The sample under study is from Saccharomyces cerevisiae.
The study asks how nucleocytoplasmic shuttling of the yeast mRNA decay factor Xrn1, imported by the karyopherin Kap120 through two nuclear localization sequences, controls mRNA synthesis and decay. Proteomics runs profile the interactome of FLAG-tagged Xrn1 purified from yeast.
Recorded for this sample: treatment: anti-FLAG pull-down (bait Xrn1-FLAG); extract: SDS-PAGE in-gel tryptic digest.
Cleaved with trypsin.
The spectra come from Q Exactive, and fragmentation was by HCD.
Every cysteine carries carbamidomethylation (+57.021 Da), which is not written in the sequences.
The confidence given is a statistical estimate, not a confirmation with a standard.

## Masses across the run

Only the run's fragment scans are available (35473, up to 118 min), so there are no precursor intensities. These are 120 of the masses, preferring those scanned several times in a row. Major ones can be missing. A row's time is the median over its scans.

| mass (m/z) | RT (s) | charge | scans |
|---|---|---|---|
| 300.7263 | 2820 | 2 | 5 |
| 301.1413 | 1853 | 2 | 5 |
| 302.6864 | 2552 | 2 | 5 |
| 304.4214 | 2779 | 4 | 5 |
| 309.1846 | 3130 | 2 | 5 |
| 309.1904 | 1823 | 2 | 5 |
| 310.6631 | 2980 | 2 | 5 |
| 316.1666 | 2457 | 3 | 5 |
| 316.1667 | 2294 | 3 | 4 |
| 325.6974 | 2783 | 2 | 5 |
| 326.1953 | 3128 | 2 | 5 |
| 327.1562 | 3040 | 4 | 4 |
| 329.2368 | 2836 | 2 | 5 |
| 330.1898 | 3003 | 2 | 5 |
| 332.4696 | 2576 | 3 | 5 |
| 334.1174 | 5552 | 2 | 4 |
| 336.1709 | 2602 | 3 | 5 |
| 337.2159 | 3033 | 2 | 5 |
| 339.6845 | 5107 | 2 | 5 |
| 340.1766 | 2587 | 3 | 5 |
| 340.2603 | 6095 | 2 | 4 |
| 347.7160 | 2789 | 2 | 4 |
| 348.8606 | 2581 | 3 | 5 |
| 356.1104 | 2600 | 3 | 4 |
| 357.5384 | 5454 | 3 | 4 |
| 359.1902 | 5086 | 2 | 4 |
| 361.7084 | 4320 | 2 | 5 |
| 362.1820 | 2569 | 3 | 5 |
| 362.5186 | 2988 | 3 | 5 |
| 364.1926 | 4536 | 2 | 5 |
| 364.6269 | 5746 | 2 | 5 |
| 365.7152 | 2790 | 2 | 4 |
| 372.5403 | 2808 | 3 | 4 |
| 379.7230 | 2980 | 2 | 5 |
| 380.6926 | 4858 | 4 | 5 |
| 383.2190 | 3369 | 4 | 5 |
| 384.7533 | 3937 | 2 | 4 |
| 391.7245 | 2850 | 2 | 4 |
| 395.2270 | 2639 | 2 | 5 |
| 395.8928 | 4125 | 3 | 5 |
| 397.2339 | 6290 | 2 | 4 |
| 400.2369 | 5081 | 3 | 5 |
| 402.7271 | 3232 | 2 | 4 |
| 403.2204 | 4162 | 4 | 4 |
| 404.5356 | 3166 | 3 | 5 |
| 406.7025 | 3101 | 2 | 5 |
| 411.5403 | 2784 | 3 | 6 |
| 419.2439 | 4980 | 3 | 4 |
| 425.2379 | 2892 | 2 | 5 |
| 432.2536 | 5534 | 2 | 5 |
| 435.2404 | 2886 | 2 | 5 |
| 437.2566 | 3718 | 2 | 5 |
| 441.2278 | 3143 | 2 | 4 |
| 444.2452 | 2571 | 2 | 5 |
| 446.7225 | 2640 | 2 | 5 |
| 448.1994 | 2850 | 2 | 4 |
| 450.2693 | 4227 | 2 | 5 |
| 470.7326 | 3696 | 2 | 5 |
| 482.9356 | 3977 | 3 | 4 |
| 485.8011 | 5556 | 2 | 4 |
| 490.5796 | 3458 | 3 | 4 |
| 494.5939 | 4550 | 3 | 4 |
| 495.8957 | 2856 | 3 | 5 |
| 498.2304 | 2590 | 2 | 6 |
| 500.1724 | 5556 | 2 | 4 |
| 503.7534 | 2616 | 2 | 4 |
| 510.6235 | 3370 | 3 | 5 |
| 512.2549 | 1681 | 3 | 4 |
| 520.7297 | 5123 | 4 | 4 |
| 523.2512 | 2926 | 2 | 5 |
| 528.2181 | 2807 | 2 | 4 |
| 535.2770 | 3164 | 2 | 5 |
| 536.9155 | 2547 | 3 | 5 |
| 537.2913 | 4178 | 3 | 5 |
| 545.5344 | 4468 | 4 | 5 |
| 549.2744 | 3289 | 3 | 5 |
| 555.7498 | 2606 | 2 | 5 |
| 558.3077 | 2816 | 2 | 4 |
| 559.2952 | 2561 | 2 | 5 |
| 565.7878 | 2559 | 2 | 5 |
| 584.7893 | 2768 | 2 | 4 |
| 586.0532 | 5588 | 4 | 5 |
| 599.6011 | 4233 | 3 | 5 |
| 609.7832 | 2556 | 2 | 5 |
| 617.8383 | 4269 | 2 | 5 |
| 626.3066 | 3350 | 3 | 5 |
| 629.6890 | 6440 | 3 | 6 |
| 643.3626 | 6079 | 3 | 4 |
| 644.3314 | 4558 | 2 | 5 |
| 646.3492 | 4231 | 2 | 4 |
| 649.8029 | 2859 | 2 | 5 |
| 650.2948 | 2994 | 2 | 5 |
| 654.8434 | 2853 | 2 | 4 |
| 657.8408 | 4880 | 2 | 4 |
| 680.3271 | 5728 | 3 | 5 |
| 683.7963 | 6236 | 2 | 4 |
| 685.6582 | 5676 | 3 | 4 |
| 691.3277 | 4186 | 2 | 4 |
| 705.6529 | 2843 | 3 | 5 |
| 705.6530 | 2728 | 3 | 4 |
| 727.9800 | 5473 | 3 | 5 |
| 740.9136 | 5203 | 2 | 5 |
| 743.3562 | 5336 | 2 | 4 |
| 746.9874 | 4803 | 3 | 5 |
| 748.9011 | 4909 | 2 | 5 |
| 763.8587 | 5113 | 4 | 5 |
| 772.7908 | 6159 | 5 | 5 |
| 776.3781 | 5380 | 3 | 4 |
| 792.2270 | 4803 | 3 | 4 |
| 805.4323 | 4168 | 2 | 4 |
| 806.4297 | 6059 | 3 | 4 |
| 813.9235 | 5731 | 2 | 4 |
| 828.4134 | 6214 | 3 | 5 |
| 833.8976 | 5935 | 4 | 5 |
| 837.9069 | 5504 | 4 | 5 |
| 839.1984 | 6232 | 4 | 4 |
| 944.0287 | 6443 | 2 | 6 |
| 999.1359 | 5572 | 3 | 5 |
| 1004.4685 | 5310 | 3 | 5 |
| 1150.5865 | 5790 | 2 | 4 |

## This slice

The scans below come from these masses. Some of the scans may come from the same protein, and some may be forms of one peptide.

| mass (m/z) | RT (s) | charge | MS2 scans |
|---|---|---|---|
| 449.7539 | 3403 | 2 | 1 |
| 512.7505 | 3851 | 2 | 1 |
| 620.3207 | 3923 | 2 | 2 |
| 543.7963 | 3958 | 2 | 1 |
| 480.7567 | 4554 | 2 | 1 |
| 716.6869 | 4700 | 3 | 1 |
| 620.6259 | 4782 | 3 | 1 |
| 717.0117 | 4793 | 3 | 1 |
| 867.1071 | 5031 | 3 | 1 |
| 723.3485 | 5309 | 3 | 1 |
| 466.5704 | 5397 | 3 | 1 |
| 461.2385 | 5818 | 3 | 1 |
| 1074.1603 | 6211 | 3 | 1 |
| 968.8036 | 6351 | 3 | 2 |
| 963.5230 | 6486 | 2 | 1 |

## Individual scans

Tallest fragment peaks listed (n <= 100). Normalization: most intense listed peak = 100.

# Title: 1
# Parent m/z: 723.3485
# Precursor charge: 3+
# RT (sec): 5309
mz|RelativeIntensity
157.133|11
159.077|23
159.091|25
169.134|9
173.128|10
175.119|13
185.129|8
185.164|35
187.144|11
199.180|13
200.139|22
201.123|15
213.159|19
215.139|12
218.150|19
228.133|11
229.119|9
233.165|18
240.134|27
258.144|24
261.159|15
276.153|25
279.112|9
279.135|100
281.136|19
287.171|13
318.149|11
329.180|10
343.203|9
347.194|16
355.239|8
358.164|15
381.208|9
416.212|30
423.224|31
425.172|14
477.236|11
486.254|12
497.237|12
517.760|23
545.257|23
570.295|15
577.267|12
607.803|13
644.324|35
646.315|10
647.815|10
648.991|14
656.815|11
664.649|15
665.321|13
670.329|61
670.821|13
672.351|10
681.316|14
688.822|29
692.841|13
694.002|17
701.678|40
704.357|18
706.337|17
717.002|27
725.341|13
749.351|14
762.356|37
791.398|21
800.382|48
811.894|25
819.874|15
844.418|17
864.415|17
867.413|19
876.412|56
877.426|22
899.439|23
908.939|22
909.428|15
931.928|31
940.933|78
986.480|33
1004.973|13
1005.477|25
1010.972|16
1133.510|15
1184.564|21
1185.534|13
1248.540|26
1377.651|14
Peak annotations: 276.153 [y2 +EK]; 423.224 [y3 +F]; 570.295 [y4 +F]; 800.382 [y6 +ET]; 899.439 [y7 +V]; 986.480 [y8 +S]; 1133.510 [y9 +M(+15.99)]; 1248.540 [y10 +D]; 688.822 [y11^2+ +K]; 762.356 [y12^2+ +F]; 811.894 [y13^2+ +V]; 876.412 [y14^2+ +E]; 940.933 [y15^2+ +E]; 1004.973 [y16^2+ +K]; 694.002 [y17^3+ +A]; 159.077 [b2 +SA]; 287.171 [b3 +K]; 416.212 [b4 +E]; 545.257 [b5 +E]; 644.324 [b6 +V]; 791.398 [b7 +F]; 517.760 [b9^2+ +KD]; 1010.972 [b17^2+]; 258.144 [y2-H2O]; 844.418 [y14-CH4SO^2+]; 867.413 [y14-H2O^2+]; 908.939 [y15-CH4SO^2+]; 931.928 [y15-H2O^2+]; 701.678 [precursor-CH4SO^3+]; 717.002 [precursor-H2O^3+]; 200.139 [internal AK]; 201.123 [internal EV-CO]; 229.119 [internal EV]; 329.180 [internal AKE]; 477.236 [internal VETF]; 486.254 [internal KEEV]; 1005.477 [y16^2+ isotope]
Match: SAKEEVFKDM(+15.99)SVETFFEK picked at isotope +1 - very strong, 99%
Source protein: Nucleolar complex protein 2 (NOC2, P39744)

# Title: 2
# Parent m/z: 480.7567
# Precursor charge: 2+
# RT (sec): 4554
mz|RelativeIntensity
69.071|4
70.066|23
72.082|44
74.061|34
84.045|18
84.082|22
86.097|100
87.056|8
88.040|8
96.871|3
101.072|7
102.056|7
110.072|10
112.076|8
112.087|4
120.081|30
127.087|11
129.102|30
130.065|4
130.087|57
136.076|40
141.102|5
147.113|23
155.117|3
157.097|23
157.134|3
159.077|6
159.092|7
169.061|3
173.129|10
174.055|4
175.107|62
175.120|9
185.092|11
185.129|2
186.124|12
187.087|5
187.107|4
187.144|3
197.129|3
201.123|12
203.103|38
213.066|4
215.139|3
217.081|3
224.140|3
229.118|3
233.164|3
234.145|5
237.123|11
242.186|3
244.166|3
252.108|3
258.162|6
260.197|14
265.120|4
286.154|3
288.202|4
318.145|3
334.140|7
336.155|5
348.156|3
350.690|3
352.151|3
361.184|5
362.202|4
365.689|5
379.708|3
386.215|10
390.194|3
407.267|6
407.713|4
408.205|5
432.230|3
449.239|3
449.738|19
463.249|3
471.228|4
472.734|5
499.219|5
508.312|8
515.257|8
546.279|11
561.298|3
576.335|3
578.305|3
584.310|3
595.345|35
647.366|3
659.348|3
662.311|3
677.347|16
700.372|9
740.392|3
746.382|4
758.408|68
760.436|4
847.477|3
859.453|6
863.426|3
Peak annotations: 147.113 [y1 +K]; 260.197 [y2 +I]; 407.267 [y3 +F]; 508.312 [y4 +T]; 595.345 [y5 +S]; 758.408 [y6 +Y]; 379.708 [y6^2+]; 859.453 [y7 +T]; 203.103 [b2 +TT]; 129.102 [y1-H2O]; 130.087 [y1-NH3]; 242.186 [y2-H2O]; 740.392 [y6-H2O]; 185.092 [b2-H2O]; 348.156 [b3-H2O]; 74.061 [a1]; 175.107 [a2]; 237.123 [internal TY-CO]; 265.120 [internal TY]; 318.145 [internal STF-H2O]; 334.140 [internal TYS-H2O]; 336.155 [internal STF]; 352.151 [internal TYS]; 449.239 [internal STFI]; 499.219 [internal YSTF]; 84.082 [K-NH3 immonium]; 86.097 [L/I immonium]; 120.081 [F immonium]; 136.076 [Y immonium]
Match: TTYSTFIK - very strong, 99%
Source protein: Nucleolar complex protein 2 (NOC2, P39744)

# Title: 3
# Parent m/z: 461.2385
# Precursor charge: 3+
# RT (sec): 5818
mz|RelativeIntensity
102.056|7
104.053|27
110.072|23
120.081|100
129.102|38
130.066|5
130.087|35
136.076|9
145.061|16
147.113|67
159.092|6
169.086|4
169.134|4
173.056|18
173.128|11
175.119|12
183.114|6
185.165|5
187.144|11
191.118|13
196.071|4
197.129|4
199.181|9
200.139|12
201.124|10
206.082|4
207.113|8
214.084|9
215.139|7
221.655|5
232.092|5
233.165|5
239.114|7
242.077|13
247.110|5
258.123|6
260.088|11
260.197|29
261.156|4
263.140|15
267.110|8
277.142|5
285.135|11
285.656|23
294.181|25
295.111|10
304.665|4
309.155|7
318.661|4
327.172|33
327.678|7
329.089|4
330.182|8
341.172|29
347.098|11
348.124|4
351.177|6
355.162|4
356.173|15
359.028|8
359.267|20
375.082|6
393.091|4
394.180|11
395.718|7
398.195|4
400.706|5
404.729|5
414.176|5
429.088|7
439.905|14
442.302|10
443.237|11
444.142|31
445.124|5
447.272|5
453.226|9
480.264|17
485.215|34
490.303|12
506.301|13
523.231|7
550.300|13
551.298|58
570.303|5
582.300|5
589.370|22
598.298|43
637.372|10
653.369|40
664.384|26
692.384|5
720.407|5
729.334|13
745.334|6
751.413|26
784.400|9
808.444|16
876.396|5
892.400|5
Peak annotations: 147.113 [y1 +K]; 260.197 [y2 +L]; 359.267 [y3 +V]; 506.301 [y4 +M(+15.99)]; 653.369 [y5 +F]; 582.300 [y9^2+]; 356.173 [b3 +AFH]; 485.215 [b4 +E]; 598.298 [b5 +L]; 729.334 [b6 +M]; 129.102 [y1-H2O]; 130.087 [y1-NH3]; 442.302 [y4-CH4SO]; 589.370 [y5-CH4SO]; 720.407 [y6-CH4SO]; 550.300 [y9-CH4SO^2+]; 191.118 [a2]; 570.303 [a5]; 439.905 [precursor-CH4SO^3+]; 394.180 [internal FM(+15.99)V]; 414.176 [internal FHE]; 102.056 [E immonium]; 104.053 [M immonium]; 110.072 [H immonium]; 120.081 [F immonium]
Match: AFHELMFM(+15.99)VLK - strong, 90% or AFHELM(+15.99)FMVLK - very weak, 10%
Localization is not certain.
Source protein: Nucleolar complex protein 2 (NOC2, P39744)

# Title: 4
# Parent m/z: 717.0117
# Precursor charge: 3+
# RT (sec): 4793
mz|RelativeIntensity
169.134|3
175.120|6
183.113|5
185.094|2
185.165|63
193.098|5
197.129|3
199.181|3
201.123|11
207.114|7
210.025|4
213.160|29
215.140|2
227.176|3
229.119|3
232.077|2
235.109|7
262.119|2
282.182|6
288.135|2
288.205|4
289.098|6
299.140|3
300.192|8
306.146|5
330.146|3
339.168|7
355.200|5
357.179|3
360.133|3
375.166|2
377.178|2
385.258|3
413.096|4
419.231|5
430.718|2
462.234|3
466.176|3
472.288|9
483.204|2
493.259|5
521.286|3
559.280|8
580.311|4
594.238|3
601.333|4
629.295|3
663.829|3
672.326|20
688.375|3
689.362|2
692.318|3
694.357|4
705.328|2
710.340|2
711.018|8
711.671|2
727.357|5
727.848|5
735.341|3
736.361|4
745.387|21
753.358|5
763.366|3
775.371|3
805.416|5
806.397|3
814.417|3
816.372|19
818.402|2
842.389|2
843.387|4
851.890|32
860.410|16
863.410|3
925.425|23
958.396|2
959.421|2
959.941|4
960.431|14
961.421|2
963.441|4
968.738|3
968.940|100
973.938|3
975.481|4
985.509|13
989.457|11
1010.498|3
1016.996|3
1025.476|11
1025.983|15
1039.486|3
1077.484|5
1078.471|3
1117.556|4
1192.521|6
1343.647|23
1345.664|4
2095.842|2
Peak annotations: 175.120 [y1 +R]; 288.205 [y2 +L]; 385.258 [y3 +P]; 472.288 [y4 +S]; 601.333 [y5 +E]; 745.387 [y7 +GS]; 860.410 [y8 +N(+0.98)]; 989.457 [y9 +E]; 1117.556 [y10 +K]; 559.280 [y10^2+]; 1343.647 [y12 +PE]; 672.326 [y12^2+]; 736.361 [y13^2+ +Q]; 816.372 [y14^2+ +C]; 851.890 [y15^2+ +A]; 925.425 [y16^2+ +F]; 968.940 [y17^2+ +S]; 1025.476 [y18^2+ +L]; 213.160 [b2 +VL]; 300.192 [b3 +S]; 806.397 [b7]; 843.387 [y8-NH3]; 727.357 [y13-H2O^2+]; 727.848 [y13-NH3^2+]; 959.941 [y17-H2O^2+]; 960.431 [y17-NH3^2+]; 282.182 [b3-H2O]; 185.165 [a2]; 711.018 [precursor-H2O^3+]; 183.113 [internal LS-H2O]; 185.094 [internal SP]; 201.123 [internal LS]; 207.114 [internal SF-CO]; 232.077 [internal AC]; 235.109 [internal SF]; 288.135 [internal SFA-H2O]; 289.098 [internal CQ]; 306.146 [internal SFA]; 355.200 [internal PEK]; 360.133 [internal ACQ]; 419.231 [internal LSFA]; 466.176 [internal SFAC]; 1025.983 [y18^2+ isotope]
Match: VLSFACQPEKEN(+0.98)GSESPLR - very strong, 99%
Source protein: Nucleolar complex protein 2 (NOC2, P39744)

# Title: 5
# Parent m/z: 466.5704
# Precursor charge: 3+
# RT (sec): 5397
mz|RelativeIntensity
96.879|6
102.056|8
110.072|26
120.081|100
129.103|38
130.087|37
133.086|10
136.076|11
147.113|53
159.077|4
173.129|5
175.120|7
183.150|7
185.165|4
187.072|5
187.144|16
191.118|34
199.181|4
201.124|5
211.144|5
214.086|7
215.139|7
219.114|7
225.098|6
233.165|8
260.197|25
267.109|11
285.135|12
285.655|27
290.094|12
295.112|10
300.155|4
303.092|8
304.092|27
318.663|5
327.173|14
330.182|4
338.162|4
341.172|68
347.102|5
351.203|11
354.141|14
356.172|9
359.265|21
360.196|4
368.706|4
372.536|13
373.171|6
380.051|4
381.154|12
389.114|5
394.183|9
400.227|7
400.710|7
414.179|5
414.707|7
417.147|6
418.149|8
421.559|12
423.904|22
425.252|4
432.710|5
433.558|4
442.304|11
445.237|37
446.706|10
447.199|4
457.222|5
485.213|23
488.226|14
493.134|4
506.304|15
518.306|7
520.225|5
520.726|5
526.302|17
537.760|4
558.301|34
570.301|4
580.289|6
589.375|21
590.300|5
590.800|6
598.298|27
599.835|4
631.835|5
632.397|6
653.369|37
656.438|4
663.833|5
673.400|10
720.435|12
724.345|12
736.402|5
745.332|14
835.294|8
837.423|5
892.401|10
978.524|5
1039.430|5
Relative to scan 3, this peptide measures about 16.00 Da heavier. The peaks in common include that scan's b3, b4, b5, y1, y2, y3, y4 and y5. Moved by the same mass, divided by the ion's charge: that scan's b6 to 745.332, y9^2+ to 590.300.
Peak annotations: 147.113 [y1 +K]; 260.197 [y2 +L]; 359.265 [y3 +V]; 506.304 [y4 +M(+15.99)]; 653.369 [y5 +F]; 400.710 [y6^2+ +M(+15.99)]; 590.300 [y9^2+ +HEL]; 663.833 [y10^2+ +F]; 219.114 [b2 +AF]; 356.172 [b3 +H]; 485.213 [b4 +E]; 598.298 [b5 +L]; 745.332 [b6 +M(+15.99)]; 373.171 [b6^2+]; 892.401 [b7 +F]; 446.706 [b7^2+]; 1039.430 [b8 +M(+15.99)]; 520.225 [b8^2+]; 129.103 [y1-H2O]; 130.087 [y1-NH3]; 442.304 [y4-CH4SO]; 589.375 [y5-CH4SO]; 736.402 [y6-CH4SO]; 368.706 [y6-CH4SO^2+]; 558.301 [y9-CH4SO^2+]; 631.835 [y10-CH4SO^2+]; 338.162 [b3-H2O]; 580.289 [b5-H2O]; 191.118 [a2]; 457.222 [a4]; 570.301 [a5]; 445.237 [precursor-CH4SO^3+]; 360.196 [internal M(+15.99)VL]; 394.183 [internal FM(+15.99)V]; 414.179 [internal FHE]; 102.056 [E immonium]; 110.072 [H immonium]; 120.081 [F immonium]; 520.726 [b8^2+ isotope]; 590.800 [y9^2+ isotope]
Match: AFHELM(+15.99)FM(+15.99)VLK - very strong, 99%
Source protein: Nucleolar complex protein 2 (NOC2, P39744)

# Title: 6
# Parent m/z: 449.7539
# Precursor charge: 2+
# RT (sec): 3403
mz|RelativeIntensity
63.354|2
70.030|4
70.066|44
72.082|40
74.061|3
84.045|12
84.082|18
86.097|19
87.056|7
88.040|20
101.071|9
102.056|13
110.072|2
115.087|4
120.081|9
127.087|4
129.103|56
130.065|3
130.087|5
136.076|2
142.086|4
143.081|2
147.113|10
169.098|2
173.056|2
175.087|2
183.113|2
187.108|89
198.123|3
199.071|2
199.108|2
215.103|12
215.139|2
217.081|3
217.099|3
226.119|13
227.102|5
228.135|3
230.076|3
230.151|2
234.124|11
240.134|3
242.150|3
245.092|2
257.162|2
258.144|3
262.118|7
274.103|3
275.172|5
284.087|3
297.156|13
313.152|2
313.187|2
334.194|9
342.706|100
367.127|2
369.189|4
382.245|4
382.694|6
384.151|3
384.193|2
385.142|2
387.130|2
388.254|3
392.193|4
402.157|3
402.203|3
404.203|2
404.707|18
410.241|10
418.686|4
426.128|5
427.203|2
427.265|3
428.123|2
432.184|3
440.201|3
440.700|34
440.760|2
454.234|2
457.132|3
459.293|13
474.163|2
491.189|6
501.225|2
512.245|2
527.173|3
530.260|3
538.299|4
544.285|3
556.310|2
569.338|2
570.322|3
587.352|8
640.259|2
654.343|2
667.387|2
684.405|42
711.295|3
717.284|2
Peak annotations: 147.113 [y1 +K]; 275.172 [y2 +Q]; 388.254 [y3 +I]; 459.293 [y4 +A]; 230.151 [y4^2+]; 587.352 [y5 +Q]; 684.405 [y6 +P]; 342.706 [y6^2+]; 215.103 [b2 +DV]; 129.103 [y1-H2O]; 130.087 [y1-NH3]; 257.162 [y2-H2O]; 258.144 [y2-NH3]; 570.322 [y5-NH3]; 334.194 [y6-NH3^2+]; 88.040 [a1]; 187.108 [a2]; 198.123 [internal PQ-CO]; 226.119 [internal PQ]; 242.150 [internal IQ]; 297.156 [internal PQA]; 313.187 [internal QAI]; 410.241 [internal PQAI]; 538.299 [internal PQAIQ]; 70.066 [P immonium]; 72.082 [V immonium]; 84.045 [Q-NH3 immonium]; 84.082 [K-NH3 immonium]; 86.097 [L/I immonium]; 101.071 [Q immonium]
Match: DVPQAIQK - very strong, 99%
Source protein: Nucleolar complex protein 2 (NOC2, P39744)

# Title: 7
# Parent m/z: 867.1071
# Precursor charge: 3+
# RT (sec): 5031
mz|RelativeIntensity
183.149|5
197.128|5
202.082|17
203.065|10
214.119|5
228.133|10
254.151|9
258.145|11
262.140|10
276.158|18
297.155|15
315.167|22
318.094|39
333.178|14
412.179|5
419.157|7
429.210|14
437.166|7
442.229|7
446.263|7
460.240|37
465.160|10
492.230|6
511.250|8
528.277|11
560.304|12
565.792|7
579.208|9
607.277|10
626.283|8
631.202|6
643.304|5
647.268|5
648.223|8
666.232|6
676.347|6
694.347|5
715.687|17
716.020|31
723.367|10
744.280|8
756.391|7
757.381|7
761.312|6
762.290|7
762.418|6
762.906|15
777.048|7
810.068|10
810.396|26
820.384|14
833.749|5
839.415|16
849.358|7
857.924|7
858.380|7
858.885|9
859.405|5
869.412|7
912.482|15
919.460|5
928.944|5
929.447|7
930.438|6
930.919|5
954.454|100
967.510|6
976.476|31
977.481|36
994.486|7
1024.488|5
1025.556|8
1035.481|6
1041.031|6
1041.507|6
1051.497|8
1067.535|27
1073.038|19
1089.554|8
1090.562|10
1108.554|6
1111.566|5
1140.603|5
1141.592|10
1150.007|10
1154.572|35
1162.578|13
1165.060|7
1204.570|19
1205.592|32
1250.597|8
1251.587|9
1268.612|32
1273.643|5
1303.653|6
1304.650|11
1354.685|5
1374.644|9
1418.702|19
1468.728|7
Peak annotations: 276.158 [y2 +EK]; 492.230 [y4 +TD]; 676.347 [y6 +AI]; 839.415 [y7 +Y]; 967.510 [y8 +K]; 565.792 [y9^2+ +Y]; 1374.644 [y11 +ED]; 930.438 [y15^2+]; 994.486 [y16^2+ +K]; 1051.497 [y17^2+ +N]; 1165.060 [y19^2+ +NL]; 777.048 [y19^3+]; 810.068 [y20^3+ +V]; 833.749 [y21^3+ +A]; 1111.566 [b10]; 1468.728 [b13 +IED]; 258.145 [y2-H2O]; 1205.592 [y20-H2O^2+]; 810.396 [y20^3+ isotope]
Match: VAVNLNKEENIEDYKYAITDEK picked at isotope +1 - strong, 90%
Source protein: Nucleolar complex protein 2 (NOC2, P39744)

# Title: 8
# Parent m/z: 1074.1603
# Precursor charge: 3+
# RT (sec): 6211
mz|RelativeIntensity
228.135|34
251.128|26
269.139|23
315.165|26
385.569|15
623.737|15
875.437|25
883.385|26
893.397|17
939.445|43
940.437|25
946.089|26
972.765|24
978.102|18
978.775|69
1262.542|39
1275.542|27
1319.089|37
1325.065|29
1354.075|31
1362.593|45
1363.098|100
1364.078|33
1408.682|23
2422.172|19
Peak annotations: -
Match: unknown

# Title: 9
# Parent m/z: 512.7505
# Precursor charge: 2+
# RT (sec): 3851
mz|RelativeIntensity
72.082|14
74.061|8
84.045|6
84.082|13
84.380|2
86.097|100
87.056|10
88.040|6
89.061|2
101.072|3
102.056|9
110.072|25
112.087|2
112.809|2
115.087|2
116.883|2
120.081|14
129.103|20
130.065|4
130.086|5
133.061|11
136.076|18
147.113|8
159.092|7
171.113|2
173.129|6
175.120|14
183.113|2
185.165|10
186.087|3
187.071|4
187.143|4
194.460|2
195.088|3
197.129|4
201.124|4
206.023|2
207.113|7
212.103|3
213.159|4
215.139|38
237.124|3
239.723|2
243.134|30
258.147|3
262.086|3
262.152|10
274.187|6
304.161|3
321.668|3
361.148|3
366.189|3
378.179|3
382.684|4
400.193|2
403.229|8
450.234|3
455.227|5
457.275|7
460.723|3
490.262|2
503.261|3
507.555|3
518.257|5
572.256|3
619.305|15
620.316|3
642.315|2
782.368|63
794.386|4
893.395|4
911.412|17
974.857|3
Peak annotations: 175.120 [y1 +R]; 274.187 [y2 +V]; 403.229 [y3 +E]; 518.257 [y4 +D]; 619.305 [y5 +T]; 782.368 [y6 +Y]; 911.412 [y7 +E]; 243.134 [b2 +IE]; 382.684 [y6-H2O^2+]; 893.395 [y7-H2O]; 215.139 [a2]; 72.082 [V immonium]; 74.061 [T immonium]; 84.045 [E-H2O immonium]; 86.097 [L/I immonium]; 88.040 [D immonium]; 102.056 [E immonium]; 112.087 [R-NH3 immonium]; 136.076 [Y immonium]
Match: IEYTDEVR - very strong, 99%
Source protein: Elongation factor 1 alpha-like protein (HBS1, P32769)

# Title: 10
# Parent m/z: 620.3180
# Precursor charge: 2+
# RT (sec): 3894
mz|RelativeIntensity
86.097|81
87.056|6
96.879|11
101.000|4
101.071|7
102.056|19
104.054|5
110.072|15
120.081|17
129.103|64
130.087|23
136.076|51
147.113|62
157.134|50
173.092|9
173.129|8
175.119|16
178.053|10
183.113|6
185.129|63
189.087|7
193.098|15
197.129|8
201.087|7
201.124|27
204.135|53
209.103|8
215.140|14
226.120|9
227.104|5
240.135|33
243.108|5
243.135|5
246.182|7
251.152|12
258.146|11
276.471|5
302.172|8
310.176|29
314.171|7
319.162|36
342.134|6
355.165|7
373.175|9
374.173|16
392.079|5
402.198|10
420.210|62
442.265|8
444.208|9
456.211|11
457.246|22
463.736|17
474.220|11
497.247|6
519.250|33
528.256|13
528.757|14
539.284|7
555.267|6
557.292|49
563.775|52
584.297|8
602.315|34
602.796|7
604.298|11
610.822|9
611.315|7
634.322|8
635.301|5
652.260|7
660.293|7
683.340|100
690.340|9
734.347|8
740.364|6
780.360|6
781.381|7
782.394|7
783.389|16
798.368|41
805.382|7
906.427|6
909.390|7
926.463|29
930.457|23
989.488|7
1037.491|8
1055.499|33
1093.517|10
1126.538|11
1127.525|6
Peak annotations: 147.113 [y1 +K]; 310.176 [y2 +Y]; 457.246 [y3 +F]; 683.340 [y5 +PE]; 798.368 [y6 +D]; 926.463 [y7 +K]; 463.736 [y7^2+]; 1055.499 [y8 +E]; 528.256 [y8^2+]; 1126.538 [y9 +A]; 563.775 [y9^2+]; 185.129 [b2 +LA]; 314.171 [b3 +E]; 442.265 [b4 +K]; 557.292 [b5 +D]; 783.389 [b7 +PE]; 930.457 [b8 +F]; 1093.517 [b9 +Y]; 129.103 [y1-H2O]; 130.087 [y1-NH3]; 780.360 [y6-H2O]; 1037.491 [y8-H2O]; 519.250 [y8-H2O^2+]; 555.267 [y9-NH3^2+]; 539.284 [b5-H2O]; 319.162 [b6-NH3^2+]; 157.134 [a2]; 611.315 [precursor-H2O^2+]; 173.092 [internal AE-CO]; 201.087 [internal AE]; 227.104 [internal PE]; 240.135 [internal EK-H2O]; 258.146 [internal EK]; 373.175 [internal EKD]; 374.173 [internal PEF]; 444.208 [internal AEKD]; 86.097 [L/I immonium]; 102.056 [E immonium]; 120.081 [F immonium]; 136.076 [Y immonium]; 528.757 [y8^2+ isotope]
Match: LAEKDPEFYK - very strong, 99%
Source protein: Nucleolar complex protein 2 (NOC2, P39744)

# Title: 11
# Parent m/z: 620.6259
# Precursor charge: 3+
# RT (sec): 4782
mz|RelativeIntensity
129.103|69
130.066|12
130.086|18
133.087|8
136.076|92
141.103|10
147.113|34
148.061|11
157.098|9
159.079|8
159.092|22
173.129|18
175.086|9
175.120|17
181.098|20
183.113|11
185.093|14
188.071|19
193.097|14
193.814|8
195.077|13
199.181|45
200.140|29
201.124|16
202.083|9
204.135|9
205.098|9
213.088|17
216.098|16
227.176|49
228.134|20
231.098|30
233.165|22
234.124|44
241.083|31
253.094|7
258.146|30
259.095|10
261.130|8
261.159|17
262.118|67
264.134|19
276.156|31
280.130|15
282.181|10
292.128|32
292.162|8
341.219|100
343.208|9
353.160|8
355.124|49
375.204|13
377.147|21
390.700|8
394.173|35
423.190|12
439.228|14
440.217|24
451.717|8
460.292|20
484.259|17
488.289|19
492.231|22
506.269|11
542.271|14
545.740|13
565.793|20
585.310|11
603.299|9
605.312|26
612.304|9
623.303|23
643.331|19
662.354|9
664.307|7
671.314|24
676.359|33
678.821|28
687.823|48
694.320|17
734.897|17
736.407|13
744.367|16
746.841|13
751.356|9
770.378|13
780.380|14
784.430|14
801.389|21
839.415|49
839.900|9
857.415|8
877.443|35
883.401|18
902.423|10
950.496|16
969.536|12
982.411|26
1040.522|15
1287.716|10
Peak annotations: 147.113 [y1 +K]; 276.156 [y2 +E]; 492.231 [y4 +TD]; 605.312 [y5 +I]; 676.359 [y6 +A]; 839.415 [y7 +Y]; 484.259 [y8^2+ +K]; 565.793 [y9^2+ +Y]; 623.303 [y10^2+ +D]; 687.823 [y11^2+ +E]; 744.367 [y12^2+ +I]; 801.389 [y13^2+ +N]; 259.095 [b2 +EE]; 129.103 [y1-H2O]; 130.086 [y1-NH3]; 258.146 [y2-H2O]; 130.066 [y2-NH3^2+]; 950.496 [y8-NH3]; 678.821 [y11-H2O^2+]; 241.083 [b2-H2O]; 355.124 [b3-H2O]; 231.098 [a2]; 136.076 [Y immonium]
Match: EENIEDYKYAITDEK - very strong, 99%
Source protein: Nucleolar complex protein 2 (NOC2, P39744)

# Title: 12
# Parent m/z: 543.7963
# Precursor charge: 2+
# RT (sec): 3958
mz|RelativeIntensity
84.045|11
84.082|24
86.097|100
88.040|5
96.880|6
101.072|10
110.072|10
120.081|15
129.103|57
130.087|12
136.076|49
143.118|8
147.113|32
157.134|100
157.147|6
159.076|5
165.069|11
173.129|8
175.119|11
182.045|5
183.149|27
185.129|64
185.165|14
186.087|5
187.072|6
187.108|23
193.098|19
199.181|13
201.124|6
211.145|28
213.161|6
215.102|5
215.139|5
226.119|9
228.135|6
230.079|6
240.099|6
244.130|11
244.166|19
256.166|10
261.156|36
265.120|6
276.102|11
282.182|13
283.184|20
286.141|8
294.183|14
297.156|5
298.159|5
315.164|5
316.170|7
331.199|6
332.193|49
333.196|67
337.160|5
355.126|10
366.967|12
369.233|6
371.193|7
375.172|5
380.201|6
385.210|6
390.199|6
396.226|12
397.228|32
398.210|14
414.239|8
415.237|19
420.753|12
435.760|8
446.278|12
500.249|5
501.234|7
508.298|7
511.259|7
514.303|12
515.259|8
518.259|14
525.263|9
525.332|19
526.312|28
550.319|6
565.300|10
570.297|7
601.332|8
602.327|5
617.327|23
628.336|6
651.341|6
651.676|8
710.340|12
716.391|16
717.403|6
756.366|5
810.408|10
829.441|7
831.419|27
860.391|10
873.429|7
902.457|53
Peak annotations: 147.113 [y1 +K]; 390.199 [y3 +QD]; 518.259 [y4 +Q]; 617.327 [y5 +V]; 716.391 [y6 +V]; 831.419 [y7 +D]; 902.457 [y8 +A]; 185.129 [b2 +AL]; 256.166 [b3 +A]; 371.193 [b4 +D]; 129.103 [y1-H2O]; 130.087 [y1-NH3]; 244.130 [y2-H2O]; 500.249 [y4-H2O]; 501.234 [y4-NH3]; 157.134 [a2]; 286.141 [internal ADV]; 385.210 [internal ADVV]; 84.045 [Q-NH3 immonium]; 84.082 [K-NH3 immonium]; 86.097 [L/I immonium]; 88.040 [D immonium]; 101.072 [Q immonium]
Match: ALADVVQQDK - very strong, 99%
Source protein: FACT complex subunit SPT16 (SPT16, P32558)

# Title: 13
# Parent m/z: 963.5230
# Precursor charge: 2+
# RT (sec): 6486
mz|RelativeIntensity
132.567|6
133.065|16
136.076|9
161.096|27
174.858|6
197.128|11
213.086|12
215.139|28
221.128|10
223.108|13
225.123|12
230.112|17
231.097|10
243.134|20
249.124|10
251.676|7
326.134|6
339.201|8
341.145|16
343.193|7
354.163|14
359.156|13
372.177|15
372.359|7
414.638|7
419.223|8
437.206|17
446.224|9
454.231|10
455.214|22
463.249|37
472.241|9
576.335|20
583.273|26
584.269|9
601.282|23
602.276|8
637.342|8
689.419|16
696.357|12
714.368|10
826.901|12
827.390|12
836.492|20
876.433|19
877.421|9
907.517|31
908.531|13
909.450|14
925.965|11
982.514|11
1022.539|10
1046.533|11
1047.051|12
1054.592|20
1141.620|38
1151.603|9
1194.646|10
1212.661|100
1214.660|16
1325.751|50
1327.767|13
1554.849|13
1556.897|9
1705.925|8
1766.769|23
Peak annotations: 463.249 [y4]; 576.335 [y5 +I]; 689.419 [y6 +L]; 836.492 [y7 +F]; 907.517 [y8 +A]; 1054.592 [y9 +F]; 1141.620 [y10 +S]; 1212.661 [y11 +A]; 1325.751 [y12 +I]; 1554.849 [y14 +TQ]; 243.134 [b2 +EL]; 372.177 [b3 +E]; 601.282 [b5 +TQ]; 714.368 [b6 +I]; 446.224 [y4-NH3]; 1194.646 [y11-H2O]; 225.123 [b2-H2O]; 354.163 [b3-H2O]; 455.214 [b4-H2O]; 583.273 [b5-H2O]; 696.357 [b6-H2O]; 215.139 [a2]; 213.086 [internal ET-H2O]; 230.112 [internal TQ]; 231.097 [internal ET]; 341.145 [internal ETQ-H2O]; 359.156 [internal ETQ]; 472.241 [internal LETQ]
Match: ELETQIASFAFLINTTK - strong, 90%
Source protein: Nucleolar complex protein 2 (NOC2, P39744)

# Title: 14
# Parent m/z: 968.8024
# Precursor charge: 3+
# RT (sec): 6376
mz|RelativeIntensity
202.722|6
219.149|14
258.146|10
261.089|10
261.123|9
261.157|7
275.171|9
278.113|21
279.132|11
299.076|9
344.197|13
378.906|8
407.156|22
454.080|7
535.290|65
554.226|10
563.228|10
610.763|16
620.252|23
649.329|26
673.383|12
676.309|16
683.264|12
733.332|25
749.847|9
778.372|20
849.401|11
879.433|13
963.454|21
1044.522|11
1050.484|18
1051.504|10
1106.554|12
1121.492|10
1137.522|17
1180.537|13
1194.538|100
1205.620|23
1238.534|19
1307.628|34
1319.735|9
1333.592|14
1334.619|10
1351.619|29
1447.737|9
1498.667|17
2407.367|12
Peak annotations: 275.171 [y2 +QK]; 535.290 [y4 +PY]; 649.329 [y5 +N]; 778.372 [y6 +E]; 849.401 [y7 +A]; 963.454 [y8 +N]; 1050.484 [y9 +S]; 1137.522 [y10 +S]; 1194.538 [y11 +G]; 1307.628 [y12 +L]; 278.113 [b2 +YN]; 407.156 [b3 +E]; 554.226 [b4 +F]; 683.264 [b5 +E]; 1238.534 [b11]; 1351.619 [b12 +L]; 1498.667 [b13 +F]; 258.146 [y2-NH3]; 261.089 [b2-NH3]; 1333.592 [b12-H2O]; 261.123 [internal PY]; 261.157 [internal LF]
Match: YNEFEGSPNSLLFVLGSSNAENPYQK - strong, 90%
Source protein: FACT complex subunit SPT16 (SPT16, P32558)

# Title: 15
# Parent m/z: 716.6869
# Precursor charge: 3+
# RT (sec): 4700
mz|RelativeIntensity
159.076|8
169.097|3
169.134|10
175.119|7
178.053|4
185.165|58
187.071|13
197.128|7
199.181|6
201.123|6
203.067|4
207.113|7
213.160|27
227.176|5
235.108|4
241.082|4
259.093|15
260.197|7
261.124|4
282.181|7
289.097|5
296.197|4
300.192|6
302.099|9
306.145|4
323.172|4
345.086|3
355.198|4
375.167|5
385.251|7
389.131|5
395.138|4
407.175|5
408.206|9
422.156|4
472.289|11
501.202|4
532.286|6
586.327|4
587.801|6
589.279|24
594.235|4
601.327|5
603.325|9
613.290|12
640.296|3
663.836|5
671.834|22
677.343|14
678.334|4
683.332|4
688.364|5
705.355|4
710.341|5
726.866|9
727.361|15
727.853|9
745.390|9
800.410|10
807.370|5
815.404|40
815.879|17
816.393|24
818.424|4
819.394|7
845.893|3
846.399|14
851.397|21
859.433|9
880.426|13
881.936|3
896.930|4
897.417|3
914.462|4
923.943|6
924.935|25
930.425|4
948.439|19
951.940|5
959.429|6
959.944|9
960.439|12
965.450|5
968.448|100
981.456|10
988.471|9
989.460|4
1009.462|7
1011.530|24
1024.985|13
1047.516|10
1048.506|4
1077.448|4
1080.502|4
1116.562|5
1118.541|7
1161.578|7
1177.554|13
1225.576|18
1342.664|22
Relative to scan 4, this peptide measures about 0.97 Da lighter. Shared peaks include that scan's b2, b3, y1, y3, y4, y5 and y7. Shifted by that mass, divided by the ion's charge: that scan's y8 to 859.433, y9 to 988.471, y10 to 1116.562, y12 to 1342.664, y12^2+ to 671.834.
Peak annotations: 175.119 [y1 +R]; 385.251 [y3 +PL]; 472.289 [y4 +S]; 601.327 [y5 +E]; 688.364 [y6 +S]; 745.390 [y7 +G]; 859.433 [y8 +N]; 988.471 [y9 +E]; 1116.562 [y10 +K]; 1342.664 [y12 +PE]; 671.834 [y12^2+]; 815.879 [y14^2+ +CQ]; 851.397 [y15^2+ +A]; 924.935 [y16^2+ +F]; 968.448 [y17^2+ +S]; 1024.985 [y18^2+ +L]; 213.160 [b2 +VL]; 300.192 [b3 +S]; 678.334 [b6 +FAC]; 726.866 [y13-H2O^2+]; 807.370 [y14-NH3^2+]; 959.944 [y17-NH3^2+]; 282.181 [b3-H2O]; 185.165 [a2]; 201.123 [internal LS]; 207.113 [internal SF-CO]; 235.108 [internal SF]; 289.097 [internal CQ]; 306.145 [internal SFA]; 355.198 [internal PEK]; 727.361 [y13-H2O^2+ isotope]; 960.439 [y17-NH3^2+ isotope]
Match: VLSFACQPEKENGSESPLR - very strong, 99%
Source protein: Nucleolar complex protein 2 (NOC2, P39744)
Probable co-eluting peptide: ADDSCFVKPYM(+15.99)NDETVIK (3+, m/z 716.66): 187.071 [b2]; 260.197 [y2]; 302.099 [b3]; 389.131 [b4]; 818.424 [y7]; 1225.576 [y10]

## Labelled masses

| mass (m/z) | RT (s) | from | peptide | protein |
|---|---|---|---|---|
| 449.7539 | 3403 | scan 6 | DVPQAIQK | NOC2 |
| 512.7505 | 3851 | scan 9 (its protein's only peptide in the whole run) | IEYTDEVR | HBS1 (rests on one peptide) |
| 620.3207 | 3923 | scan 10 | LAEKDPEFYK | NOC2 |
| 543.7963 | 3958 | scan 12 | ALADVVQQDK | SPT16 |
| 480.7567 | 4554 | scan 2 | TTYSTFIK | NOC2 |
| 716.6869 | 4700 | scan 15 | VLSFACQPEKENGSESPLR | NOC2 |
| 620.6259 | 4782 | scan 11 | EENIEDYKYAITDEK | NOC2 |
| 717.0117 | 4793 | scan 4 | VLSFACQPEKEN(+0.98)GSESPLR | NOC2 |
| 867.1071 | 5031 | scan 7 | VAVNLNKEENIEDYKYAITDEK picked at isotope +1 | NOC2 |
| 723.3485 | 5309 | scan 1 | SAKEEVFKDM(+15.99)SVETFFEK picked at isotope +1 | NOC2 |
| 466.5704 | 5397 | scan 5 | AFHELM(+15.99)FM(+15.99)VLK | NOC2 |
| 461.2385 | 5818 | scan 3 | AFHELMFM(+15.99)VLK (site uncertain) | NOC2 |
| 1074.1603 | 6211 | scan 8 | unknown | - |
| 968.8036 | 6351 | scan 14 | YNEFEGSPNSLLFVLGSSNAENPYQK | SPT16 |
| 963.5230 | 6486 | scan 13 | ELETQIASFAFLINTTK | NOC2 |

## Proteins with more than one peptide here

- Scans 1, 2, 3, 4, 5, 6, 7, 10, 11, 13 and 15: 9 peptides of Nucleolar complex protein 2 (NOC2, P39744). These scans cover residues 60-77, 117-126, 208-248, 331-347, 360-367 and 451-469 of its 710 residues.
- Scans 12 and 14: 2 peptides of FACT complex subunit SPT16 (SPT16, P32558). These scans cover residues 22-47 and 659-668 of its 1035 residues.